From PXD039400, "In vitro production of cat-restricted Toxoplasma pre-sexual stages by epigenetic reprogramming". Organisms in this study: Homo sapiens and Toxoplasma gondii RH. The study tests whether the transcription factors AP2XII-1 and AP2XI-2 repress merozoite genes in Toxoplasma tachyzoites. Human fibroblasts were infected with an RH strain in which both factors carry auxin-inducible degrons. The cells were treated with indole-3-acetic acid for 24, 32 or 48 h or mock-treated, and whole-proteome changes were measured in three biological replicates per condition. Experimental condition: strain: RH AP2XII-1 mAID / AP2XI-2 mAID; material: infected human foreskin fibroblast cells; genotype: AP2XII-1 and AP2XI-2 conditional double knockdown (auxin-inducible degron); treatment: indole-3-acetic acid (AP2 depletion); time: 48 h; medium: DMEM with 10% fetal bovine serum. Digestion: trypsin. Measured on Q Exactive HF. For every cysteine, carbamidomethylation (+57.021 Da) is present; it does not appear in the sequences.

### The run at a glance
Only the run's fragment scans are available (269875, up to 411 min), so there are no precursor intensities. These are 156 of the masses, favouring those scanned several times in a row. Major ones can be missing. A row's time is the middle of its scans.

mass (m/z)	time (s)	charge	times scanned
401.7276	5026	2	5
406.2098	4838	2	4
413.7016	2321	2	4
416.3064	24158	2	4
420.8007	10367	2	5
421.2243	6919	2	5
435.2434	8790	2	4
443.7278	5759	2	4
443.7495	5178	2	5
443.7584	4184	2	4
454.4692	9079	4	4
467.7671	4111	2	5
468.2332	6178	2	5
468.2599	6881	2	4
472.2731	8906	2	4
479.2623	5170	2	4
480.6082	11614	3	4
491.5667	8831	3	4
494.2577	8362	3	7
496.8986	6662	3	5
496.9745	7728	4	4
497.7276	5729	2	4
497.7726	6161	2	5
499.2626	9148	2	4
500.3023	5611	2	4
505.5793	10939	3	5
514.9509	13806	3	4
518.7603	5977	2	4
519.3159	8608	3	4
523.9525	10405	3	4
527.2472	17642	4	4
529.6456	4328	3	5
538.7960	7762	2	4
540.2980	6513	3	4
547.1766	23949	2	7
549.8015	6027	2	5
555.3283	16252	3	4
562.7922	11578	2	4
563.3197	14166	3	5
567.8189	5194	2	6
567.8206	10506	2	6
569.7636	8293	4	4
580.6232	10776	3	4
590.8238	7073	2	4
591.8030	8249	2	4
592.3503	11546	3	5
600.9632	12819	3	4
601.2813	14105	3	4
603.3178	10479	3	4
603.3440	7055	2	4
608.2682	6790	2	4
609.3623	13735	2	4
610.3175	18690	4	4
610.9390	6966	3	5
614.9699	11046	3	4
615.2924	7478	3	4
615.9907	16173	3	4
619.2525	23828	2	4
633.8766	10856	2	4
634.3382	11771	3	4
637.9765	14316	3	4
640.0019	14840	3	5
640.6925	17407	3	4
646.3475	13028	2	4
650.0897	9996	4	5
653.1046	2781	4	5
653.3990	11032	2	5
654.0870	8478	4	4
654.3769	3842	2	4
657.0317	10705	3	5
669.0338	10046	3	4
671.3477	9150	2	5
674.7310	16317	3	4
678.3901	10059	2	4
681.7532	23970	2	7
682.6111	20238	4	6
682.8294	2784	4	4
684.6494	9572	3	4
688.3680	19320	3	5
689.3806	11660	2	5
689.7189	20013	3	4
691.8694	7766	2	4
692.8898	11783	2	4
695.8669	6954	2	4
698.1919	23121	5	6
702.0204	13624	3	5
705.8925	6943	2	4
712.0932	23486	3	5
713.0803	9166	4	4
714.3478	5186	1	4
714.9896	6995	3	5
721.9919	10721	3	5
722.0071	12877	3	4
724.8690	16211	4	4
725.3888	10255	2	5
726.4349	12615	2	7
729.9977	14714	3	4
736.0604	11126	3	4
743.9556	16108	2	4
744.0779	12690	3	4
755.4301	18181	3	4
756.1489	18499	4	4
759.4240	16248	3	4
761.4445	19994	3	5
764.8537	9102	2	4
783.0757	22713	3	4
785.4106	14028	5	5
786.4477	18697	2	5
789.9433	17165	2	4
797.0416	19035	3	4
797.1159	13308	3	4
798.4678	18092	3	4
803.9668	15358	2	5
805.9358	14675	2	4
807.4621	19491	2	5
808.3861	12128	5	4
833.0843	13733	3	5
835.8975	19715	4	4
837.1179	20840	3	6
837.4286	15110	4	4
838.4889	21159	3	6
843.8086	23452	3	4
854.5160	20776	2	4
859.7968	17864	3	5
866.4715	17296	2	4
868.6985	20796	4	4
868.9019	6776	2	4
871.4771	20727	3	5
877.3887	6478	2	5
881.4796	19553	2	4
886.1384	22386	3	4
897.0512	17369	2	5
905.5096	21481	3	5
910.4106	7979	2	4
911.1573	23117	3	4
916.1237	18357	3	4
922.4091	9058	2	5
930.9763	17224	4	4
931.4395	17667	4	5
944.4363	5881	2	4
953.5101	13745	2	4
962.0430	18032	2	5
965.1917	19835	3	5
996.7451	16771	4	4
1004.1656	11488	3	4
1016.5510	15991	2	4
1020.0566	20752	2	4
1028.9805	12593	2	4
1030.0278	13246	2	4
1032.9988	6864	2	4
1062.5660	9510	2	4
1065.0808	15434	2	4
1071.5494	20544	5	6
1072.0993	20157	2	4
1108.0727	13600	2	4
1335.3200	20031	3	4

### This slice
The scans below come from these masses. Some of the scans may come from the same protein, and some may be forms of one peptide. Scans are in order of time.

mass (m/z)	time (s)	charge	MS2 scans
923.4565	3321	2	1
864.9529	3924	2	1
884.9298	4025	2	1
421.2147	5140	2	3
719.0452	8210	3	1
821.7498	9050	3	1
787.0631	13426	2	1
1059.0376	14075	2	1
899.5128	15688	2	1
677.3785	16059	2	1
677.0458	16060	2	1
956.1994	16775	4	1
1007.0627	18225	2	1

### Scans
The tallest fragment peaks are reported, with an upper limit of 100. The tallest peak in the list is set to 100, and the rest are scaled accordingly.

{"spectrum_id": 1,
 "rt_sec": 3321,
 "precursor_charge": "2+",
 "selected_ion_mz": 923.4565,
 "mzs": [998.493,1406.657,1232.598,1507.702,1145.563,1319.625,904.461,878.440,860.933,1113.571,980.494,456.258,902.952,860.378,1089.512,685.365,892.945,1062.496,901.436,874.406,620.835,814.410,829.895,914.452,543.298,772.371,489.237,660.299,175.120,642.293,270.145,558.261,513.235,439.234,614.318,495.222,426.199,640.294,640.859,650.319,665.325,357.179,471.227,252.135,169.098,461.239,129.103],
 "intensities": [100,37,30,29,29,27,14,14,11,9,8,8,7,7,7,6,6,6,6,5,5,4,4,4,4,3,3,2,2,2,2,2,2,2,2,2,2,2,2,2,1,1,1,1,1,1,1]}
Fragment matches:
175.120	y1
456.258	y4
685.365	y7
814.410	y8
901.436	y9
998.493	y10
1145.563	y11
1319.625	y13
1406.657	y14
1507.702	y15
614.318	b7
439.234	y4-NH3
980.494	y10-H2O
829.895	y17-NH3++
914.452	precursor-H2O++
169.098	internal AP
252.135	internal PAT-H2O
270.145	internal PAT
357.179	internal PATS
Peptide: VAPATSSSFPSEAASPPSR
Conf.: 99%
Protein: Uncharacterized protein (BN1205_040910, A0A0F7UNC9, Toxoplasma gondii)

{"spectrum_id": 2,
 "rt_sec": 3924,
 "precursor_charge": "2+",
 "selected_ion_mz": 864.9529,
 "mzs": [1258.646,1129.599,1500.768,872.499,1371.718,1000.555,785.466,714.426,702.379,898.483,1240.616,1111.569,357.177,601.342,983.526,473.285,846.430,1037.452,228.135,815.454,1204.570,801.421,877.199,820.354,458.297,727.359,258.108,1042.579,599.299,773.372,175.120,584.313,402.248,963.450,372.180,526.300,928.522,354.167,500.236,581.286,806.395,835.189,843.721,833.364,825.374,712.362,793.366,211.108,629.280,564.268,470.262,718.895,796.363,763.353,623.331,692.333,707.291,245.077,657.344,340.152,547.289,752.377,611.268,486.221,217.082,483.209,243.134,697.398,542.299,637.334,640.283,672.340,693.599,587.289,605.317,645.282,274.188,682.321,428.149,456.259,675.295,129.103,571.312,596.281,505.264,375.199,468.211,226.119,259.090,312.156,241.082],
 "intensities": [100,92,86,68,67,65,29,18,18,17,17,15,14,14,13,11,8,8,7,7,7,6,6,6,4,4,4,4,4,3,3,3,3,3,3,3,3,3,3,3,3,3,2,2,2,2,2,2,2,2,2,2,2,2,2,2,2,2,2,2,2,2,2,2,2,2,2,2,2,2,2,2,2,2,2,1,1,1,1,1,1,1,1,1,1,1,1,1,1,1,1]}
Fragment matches:
175.120	y1
274.188	y2
402.248	y3
473.285	y4
601.342	y5
714.426	y6
785.466	y7
872.499	y8
1000.555	y9
1129.599	y10
1258.646	y11
1371.718	y12
1500.768	y13
228.135	b2
357.177	b3
470.262	b4
599.299	b5
456.259	y4-NH3
584.313	y5-NH3
697.398	y6-NH3
983.526	y9-NH3
211.108	b2-NH3
340.152	b3-NH3
571.312	a5
243.134	internal EL
258.108	internal QE
354.167	internal ELE-H2O
372.180	internal ELE
500.236	internal QELE
Peptide: VQELEEQSALQAQVR via the M+1 peak
Conf.: 99%
Protein: Uncharacterized protein (BN1205_040910, A0A0F7UNC9, Toxoplasma gondii)

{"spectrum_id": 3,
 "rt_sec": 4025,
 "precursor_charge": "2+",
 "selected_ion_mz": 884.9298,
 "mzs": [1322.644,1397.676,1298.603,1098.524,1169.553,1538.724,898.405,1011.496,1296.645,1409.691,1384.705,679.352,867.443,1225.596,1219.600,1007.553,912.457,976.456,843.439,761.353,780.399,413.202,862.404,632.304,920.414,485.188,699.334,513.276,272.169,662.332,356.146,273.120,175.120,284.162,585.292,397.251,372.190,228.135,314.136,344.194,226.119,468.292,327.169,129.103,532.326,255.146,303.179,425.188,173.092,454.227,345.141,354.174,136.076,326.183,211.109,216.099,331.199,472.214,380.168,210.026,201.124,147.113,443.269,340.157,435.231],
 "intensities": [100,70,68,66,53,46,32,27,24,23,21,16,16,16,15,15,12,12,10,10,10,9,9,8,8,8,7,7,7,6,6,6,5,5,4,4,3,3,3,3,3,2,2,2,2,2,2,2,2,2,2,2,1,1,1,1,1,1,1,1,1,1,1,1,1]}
Fragment matches:
175.120	y1
303.179	y2
632.304	y5
761.353	y6
898.405	y7
1011.496	y8
1098.524	y9
1169.553	y10
1298.603	y11
1397.676	y12
699.334	y12++
216.099	b2
273.120	b3
372.190	b4
454.227	b5-NH3
344.194	a4
201.124	internal SL
Peptide: TNGVVEASLHEAEEQR
Conf.: 99%
Protein: Uncharacterized protein (BN1205_040910, A0A0F7UNC9, Toxoplasma gondii)

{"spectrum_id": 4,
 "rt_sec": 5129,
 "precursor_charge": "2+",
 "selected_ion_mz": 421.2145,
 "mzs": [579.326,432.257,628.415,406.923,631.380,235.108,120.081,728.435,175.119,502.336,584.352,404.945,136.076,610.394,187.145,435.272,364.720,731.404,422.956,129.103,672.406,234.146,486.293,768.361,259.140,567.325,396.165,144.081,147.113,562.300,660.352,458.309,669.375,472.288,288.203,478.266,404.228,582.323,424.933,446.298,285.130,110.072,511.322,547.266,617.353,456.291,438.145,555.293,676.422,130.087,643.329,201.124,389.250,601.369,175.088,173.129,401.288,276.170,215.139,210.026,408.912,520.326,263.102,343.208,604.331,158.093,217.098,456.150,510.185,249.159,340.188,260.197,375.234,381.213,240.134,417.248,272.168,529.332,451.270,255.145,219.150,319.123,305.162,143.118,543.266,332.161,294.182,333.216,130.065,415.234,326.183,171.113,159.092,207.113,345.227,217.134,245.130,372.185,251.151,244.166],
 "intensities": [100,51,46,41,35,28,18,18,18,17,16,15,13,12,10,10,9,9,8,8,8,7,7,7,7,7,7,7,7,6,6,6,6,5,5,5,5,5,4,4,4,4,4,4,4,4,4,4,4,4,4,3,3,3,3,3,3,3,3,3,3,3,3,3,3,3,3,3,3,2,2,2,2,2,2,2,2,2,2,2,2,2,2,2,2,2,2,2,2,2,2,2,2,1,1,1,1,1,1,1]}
Fragment matches:
175.119	y1
276.170	y2
375.234	y3
432.257	y4
579.326	y5
263.102	b2
158.093	y1-NH3
259.140	y2-NH3
415.234	y4-NH3
562.300	y5-NH3
235.108	a2
120.081	imm(F)
Peptide: DFFGVTR
Conf.: 99%
Protein: Uncharacterized protein (BN1205_040910, A0A0F7UNC9, Toxoplasma gondii)

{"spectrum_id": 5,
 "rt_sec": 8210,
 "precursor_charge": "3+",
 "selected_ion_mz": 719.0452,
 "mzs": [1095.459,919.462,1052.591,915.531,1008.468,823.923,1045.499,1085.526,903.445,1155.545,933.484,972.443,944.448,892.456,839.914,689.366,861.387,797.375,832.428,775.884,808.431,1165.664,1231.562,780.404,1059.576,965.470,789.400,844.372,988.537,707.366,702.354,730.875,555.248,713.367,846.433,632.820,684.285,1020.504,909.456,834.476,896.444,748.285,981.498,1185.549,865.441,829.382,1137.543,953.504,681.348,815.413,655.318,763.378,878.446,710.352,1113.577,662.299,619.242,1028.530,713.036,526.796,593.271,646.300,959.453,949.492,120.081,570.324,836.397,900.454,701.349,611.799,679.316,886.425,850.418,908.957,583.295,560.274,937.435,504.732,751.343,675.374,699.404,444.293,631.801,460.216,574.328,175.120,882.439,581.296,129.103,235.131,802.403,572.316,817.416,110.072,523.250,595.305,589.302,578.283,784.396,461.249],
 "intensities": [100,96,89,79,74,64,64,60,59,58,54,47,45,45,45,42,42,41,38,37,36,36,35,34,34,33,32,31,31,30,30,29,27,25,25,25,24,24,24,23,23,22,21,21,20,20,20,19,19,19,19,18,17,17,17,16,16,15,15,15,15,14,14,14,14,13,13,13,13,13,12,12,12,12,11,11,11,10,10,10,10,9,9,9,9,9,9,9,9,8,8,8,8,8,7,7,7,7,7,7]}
Fragment matches:
915.531	y8
1052.591	y9
526.796	y9++
1165.664	y10
865.441	y15++
908.957	y16++
129.103	y1-H2O
570.324	y5-NH3
574.328	y10-H2O++
900.454	y16-NH3++
523.250	b5-H2O
844.372	b8-H2O
972.443	b9-H2O
1085.526	b10-H2O
611.799	b11-H2O++
655.318	b12-H2O++
775.884	b14-H2O++
839.914	b15-H2O++
896.444	b16-H2O++
713.036	precursor-H2O+++
713.367	precursor-NH3+++
110.072	imm(H)
120.081	imm(F)
909.456	y16++ M+1
Peptide: QPLSDSSFQLHSLQQLQAK
Conf.: 90%
Protein: Uncharacterized protein (BN1205_040910, A0A0F7UNC9, Toxoplasma gondii)

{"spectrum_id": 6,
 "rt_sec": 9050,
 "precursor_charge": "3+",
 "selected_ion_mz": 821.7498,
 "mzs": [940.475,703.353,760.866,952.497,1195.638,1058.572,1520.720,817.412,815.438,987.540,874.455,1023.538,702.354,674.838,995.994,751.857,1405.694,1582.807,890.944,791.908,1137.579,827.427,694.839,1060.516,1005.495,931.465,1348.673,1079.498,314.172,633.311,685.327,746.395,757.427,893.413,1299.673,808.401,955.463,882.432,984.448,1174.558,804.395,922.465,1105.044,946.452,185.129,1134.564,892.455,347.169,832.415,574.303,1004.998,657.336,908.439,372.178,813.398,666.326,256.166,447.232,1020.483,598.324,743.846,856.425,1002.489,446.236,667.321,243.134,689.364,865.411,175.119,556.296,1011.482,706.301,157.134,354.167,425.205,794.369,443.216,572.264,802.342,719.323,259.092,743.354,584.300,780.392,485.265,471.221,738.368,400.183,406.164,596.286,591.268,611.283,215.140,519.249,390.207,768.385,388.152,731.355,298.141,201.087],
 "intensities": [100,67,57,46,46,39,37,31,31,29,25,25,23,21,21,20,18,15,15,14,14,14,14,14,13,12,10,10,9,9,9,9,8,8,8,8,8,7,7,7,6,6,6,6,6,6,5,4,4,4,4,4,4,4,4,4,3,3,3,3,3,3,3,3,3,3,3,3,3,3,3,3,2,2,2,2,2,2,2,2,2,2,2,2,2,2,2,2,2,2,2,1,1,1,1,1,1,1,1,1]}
Fragment matches:
175.119	y1
390.207	y4
447.232	y5
633.311	y6
746.395	y7
874.455	y9
987.540	y10
1058.572	y11
1195.638	y12
598.324	y12++
1582.807	y17
791.908	y17++
827.427	y18++
940.475	y20++
1004.998	y21++
185.129	b2
256.166	b3
584.300	b6
485.265	y10-H2O++
931.465	y20-H2O++
995.994	y21-H2O++
1060.516	y22-NH3++
157.134	a2
201.087	internal EA
298.141	internal PEA
400.183	internal AAQE
Peptide: LAAAQEPEASGSGVHALGALWGGASR
Conf.: 99%
Protein: Uncharacterized protein (BN1205_040910, A0A0F7UNC9, Toxoplasma gondii)

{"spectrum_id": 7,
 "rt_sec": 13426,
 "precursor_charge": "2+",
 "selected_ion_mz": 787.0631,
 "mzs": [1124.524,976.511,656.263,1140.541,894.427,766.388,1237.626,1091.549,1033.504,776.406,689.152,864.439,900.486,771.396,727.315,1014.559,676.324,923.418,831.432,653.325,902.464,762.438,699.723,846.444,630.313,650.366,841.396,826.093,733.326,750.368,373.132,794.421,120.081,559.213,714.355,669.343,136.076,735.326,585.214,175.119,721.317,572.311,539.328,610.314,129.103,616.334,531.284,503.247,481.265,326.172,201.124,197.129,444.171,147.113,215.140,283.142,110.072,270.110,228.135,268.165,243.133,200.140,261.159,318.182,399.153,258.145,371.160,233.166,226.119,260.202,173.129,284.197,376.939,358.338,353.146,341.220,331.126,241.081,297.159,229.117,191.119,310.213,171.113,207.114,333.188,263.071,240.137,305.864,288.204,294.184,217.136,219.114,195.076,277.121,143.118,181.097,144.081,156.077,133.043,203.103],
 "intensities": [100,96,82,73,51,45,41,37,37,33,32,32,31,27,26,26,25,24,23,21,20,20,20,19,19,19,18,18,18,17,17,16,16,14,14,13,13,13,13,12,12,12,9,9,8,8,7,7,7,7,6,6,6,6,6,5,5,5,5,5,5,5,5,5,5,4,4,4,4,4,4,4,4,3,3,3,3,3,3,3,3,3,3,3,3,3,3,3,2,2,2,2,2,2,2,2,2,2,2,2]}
Fragment matches: nothing assigned
Peptide: unassigned

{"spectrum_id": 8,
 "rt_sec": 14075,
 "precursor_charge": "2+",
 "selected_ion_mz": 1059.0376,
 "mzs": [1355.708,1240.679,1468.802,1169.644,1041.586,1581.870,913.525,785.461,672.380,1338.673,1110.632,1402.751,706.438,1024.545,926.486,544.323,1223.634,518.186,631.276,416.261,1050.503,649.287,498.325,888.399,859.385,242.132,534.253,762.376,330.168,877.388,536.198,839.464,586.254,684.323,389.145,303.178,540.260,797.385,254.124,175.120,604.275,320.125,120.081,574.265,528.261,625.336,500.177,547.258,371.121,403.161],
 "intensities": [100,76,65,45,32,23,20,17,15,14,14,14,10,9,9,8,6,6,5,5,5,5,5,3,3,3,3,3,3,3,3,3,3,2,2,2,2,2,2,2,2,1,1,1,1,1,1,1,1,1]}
Fragment matches:
175.120	y1
303.178	y2
416.261	y3
544.323	y4
672.380	y5
785.461	y6
913.525	y7
1041.586	y8
1169.644	y9
1240.679	y10
1355.708	y11
1468.802	y12
1581.870	y13
320.125	b3
536.198	b5
649.287	b6
762.376	b7
877.388	b8
1024.545	y8-NH3
1338.673	y11-NH3
389.145	b4-H2O
518.186	b5-H2O
631.276	b6-H2O
859.385	b8-H2O
330.168	internal SEL
120.081	imm(F)
Peptide: DGFSELLDAQQQLQQLQR
Conf.: 99%
Protein: Uncharacterized protein (BN1205_040910, A0A0F7UNC9, Toxoplasma gondii)

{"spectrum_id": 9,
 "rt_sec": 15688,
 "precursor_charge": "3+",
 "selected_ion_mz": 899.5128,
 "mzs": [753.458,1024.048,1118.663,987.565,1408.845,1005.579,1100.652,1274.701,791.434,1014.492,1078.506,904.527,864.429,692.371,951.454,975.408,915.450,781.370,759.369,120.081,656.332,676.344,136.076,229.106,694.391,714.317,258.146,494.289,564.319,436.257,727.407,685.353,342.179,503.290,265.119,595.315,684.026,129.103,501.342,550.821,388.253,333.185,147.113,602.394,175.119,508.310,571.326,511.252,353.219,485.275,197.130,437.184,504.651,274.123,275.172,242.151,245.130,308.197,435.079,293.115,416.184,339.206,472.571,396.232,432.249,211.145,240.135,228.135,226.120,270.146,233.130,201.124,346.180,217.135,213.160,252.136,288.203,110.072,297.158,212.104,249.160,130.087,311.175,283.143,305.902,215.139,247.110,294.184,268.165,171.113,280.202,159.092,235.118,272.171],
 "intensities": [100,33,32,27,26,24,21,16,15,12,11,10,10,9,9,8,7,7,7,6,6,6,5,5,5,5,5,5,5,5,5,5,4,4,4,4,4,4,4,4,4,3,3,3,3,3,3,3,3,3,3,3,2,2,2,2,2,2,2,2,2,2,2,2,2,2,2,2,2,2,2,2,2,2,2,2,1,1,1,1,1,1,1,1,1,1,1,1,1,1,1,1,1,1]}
Fragment matches:
175.119	y1
432.249	y4
727.407	y14++
791.434	y15++
212.104	b3
233.130	b5++
564.319	b6
436.257	b9++
Peptide: GPGPRVPPLQLQTRVSSLPPPSSAVR via the M+3 peak
Conf.: 30%
Alternative assignments: GPGPRVPPLQ[Deamidated]LQTRVSSLPPPSSAVR via the M+2 peak (prob. 15%)
Either deamidation, or the instrument picked a heavier isotope.
Protein: Uncharacterized protein (BN1205_040910, A0A0F7UNC9, Toxoplasma gondii), if the peptide is right

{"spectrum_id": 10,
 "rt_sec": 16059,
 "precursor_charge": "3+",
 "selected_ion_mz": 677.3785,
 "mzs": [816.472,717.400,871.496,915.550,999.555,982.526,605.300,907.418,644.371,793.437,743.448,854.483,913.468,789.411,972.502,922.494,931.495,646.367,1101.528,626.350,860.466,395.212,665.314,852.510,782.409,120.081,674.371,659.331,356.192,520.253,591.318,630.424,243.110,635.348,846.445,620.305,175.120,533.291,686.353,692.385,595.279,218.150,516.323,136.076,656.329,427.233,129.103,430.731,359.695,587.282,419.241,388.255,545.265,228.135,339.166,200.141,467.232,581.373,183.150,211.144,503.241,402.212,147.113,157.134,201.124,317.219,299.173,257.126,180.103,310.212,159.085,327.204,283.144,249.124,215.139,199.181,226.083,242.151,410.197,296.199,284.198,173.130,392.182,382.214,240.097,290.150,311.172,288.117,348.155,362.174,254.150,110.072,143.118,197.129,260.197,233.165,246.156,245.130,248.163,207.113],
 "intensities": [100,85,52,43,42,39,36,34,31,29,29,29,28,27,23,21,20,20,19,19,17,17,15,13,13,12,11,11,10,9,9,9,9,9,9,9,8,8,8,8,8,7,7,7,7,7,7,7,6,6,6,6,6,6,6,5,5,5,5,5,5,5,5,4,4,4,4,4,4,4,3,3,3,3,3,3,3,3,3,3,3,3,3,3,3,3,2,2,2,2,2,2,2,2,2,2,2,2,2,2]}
Fragment matches:
147.113	y1
218.150	y2
317.219	y3
388.255	y4
516.323	y5
644.371	y6
743.448	y7
871.496	y8
999.555	y9
348.155	b3
605.300	b6
789.411	b8
860.466	b9
931.495	b10
129.103	y1-H2O
200.141	y2-H2O
201.124	y2-NH3
854.483	y8-NH3
982.526	y9-NH3
197.129	b2-CH4SO
587.282	b6-H2O
913.468	b10-H2O
242.151	internal AAV
284.198	internal VIA
299.173	internal AVQ
327.204	internal IAAA
356.192	internal VQQ
427.233	internal AVQQ
Peptide: LM[Oxidation]STGVIAAAVQQVQQAVAK via the M+1 peak
Conf.: 99%
Protein: Uncharacterized protein (BN1205_040910, A0A0F7UNC9, Toxoplasma gondii)

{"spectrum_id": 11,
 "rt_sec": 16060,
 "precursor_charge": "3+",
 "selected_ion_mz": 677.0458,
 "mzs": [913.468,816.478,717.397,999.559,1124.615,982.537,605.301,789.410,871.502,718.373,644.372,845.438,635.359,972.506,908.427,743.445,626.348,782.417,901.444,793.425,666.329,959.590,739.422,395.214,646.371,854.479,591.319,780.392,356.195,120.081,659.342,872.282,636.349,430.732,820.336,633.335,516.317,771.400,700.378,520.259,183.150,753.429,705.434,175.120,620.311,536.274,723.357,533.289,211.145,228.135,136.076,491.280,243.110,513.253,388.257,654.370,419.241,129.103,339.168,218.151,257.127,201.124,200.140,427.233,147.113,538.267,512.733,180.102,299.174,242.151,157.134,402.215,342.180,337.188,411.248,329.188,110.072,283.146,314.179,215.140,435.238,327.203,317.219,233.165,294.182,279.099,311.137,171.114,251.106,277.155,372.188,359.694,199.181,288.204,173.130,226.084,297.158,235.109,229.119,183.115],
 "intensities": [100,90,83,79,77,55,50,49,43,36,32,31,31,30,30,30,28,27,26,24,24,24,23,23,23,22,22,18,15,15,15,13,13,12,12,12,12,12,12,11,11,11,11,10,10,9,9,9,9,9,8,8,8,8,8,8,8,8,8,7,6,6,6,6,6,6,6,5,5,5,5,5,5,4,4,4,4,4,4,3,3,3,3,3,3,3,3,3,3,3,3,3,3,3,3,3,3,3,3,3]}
Fragment matches:
147.113	y1
218.151	y2
317.219	y3
388.257	y4
516.317	y5
644.372	y6
743.445	y7
871.502	y8
999.559	y9
605.301	b6
718.373	b7
789.410	b8
129.103	y1-H2O
200.140	y2-H2O
201.124	y2-NH3
314.179	y6-NH3++
854.479	y8-NH3
982.537	y9-NH3
700.378	b7-H2O
771.400	b8-H2O
913.468	b10-H2O
242.151	internal AAV
299.174	internal AVQ
327.203	internal IAAA
427.233	internal AVQQ
Peptide: LM[Oxidation]STGVIAAAVQQVQQAVAK
Conf.: 99%
Protein: Uncharacterized protein (BN1205_040910, A0A0F7UNC9, Toxoplasma gondii)
Likely co-fragmented peptide: NQIYTTADPLVVAINPFR (3+, m/z 678.04): y1 175.120, b2 243.110, b3 356.195, y3 419.241, y5 646.371, y7 816.478

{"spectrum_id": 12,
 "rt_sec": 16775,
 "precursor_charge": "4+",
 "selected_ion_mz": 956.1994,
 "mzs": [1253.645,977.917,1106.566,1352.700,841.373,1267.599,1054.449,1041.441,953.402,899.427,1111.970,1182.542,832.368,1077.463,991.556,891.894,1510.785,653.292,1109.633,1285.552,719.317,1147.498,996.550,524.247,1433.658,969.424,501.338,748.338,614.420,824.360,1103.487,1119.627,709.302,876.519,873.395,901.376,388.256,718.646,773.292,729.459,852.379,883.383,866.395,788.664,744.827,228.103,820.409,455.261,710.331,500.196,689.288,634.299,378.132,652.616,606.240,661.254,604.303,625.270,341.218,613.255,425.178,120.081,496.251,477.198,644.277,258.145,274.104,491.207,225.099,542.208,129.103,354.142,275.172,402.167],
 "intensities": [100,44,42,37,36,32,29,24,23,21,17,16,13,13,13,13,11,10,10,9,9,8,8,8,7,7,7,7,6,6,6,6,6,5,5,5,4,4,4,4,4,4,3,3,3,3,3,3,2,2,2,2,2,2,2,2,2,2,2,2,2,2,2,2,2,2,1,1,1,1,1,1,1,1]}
Fragment matches:
275.172	y2
388.256	y3
501.338	y4
614.420	y5
729.459	y6
876.519	y7
991.556	y8
1106.566	y9
1253.645	y10
1352.700	y11
1510.785	y13
225.099	b2
354.142	b3
425.178	b4
524.247	b5
653.292	b6
824.360	b8
953.402	b9
477.198	b9++
1054.449	b10
1182.542	b11
748.338	b14++
841.373	b16++
891.894	b17++
977.917	b19++
1077.463	b21++
718.646	b21+++
129.103	y1-H2O
258.145	y2-NH3
832.368	b16-H2O++
883.383	b17-NH3++
1111.970	b22-H2O++
1147.498	b23-H2O++
496.251	a5
274.104	internal TDG
378.132	internal FDD
500.196	internal PTDGE
120.081	imm(F)
Peptide: HSEAVEGNETKPTDGETGDQASASAVFDDFDLLLQK
Conf.: 99%
Protein: Uncharacterized protein (BN1205_040910, A0A0F7UNC9, Toxoplasma gondii)

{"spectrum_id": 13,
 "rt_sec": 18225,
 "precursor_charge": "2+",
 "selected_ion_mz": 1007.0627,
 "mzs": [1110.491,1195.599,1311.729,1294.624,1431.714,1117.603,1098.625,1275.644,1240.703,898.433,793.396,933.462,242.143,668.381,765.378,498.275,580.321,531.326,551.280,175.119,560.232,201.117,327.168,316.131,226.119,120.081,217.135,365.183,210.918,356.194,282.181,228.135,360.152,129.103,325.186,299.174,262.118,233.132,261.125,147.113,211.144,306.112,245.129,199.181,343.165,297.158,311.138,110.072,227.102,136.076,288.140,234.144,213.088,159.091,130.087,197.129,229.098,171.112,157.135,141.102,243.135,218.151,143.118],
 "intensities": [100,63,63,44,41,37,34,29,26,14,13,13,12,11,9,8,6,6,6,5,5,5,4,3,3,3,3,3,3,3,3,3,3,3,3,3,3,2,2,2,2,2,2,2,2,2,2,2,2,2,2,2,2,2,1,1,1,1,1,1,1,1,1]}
Fragment matches:
147.113	y1
218.151	y2
1098.625	y10
1240.703	y12
1311.729	y13
245.129	b2
129.103	y1-H2O
130.087	y1-NH3
217.135	a2
299.174	internal AVQ
356.194	internal VQQ
Peptide: LMSTGVIAAAVQQVQQAVAK
Conf.: 90%
Protein: Uncharacterized protein (BN1205_040910, A0A0F7UNC9, Toxoplasma gondii)

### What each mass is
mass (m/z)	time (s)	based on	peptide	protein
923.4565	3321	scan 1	VAPATSSSFPSEAASPPSR	Uncharacterized protein (A0A0F7UNC9)
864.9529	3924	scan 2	VQELEEQSALQAQVR via the M+1 peak	Uncharacterized protein (A0A0F7UNC9)
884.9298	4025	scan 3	TNGVVEASLHEAEEQR	Uncharacterized protein (A0A0F7UNC9)
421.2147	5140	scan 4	DFFGVTR	Uncharacterized protein (A0A0F7UNC9)
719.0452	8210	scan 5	QPLSDSSFQLHSLQQLQAK	Uncharacterized protein (A0A0F7UNC9)
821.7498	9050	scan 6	LAAAQEPEASGSGVHALGALWGGASR	Uncharacterized protein (A0A0F7UNC9)
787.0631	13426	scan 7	unassigned	-
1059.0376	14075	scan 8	DGFSELLDAQQQLQQLQR	Uncharacterized protein (A0A0F7UNC9)
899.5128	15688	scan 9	GPGPRVPPLQLQTRVSSLPPPSSAVR via the M+3 peak (only a guess)	Uncharacterized protein (A0A0F7UNC9), if the peptide is right
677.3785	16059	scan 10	LM[Oxidation]STGVIAAAVQQVQQAVAK via the M+1 peak	Uncharacterized protein (A0A0F7UNC9)
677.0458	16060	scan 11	LM[Oxidation]STGVIAAAVQQVQQAVAK	Uncharacterized protein (A0A0F7UNC9)
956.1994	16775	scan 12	HSEAVEGNETKPTDGETGDQASASAVFDDFDLLLQK	Uncharacterized protein (A0A0F7UNC9)
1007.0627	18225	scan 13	LMSTGVIAAAVQQVQQAVAK	Uncharacterized protein (A0A0F7UNC9)

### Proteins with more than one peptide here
- Scans 1, 2, 3, 4, 5, 6, 8, 10, 11, 12 and 13: 9 peptides of Uncharacterized protein (BN1205_040910, A0A0F7UNC9, Toxoplasma gondii). These scans cover residues 82-100, 294-326, 376-391, 446-464, 484-545, 625-644 and 1029-1035 of its 1439 residues. Scan 9 may belong here too.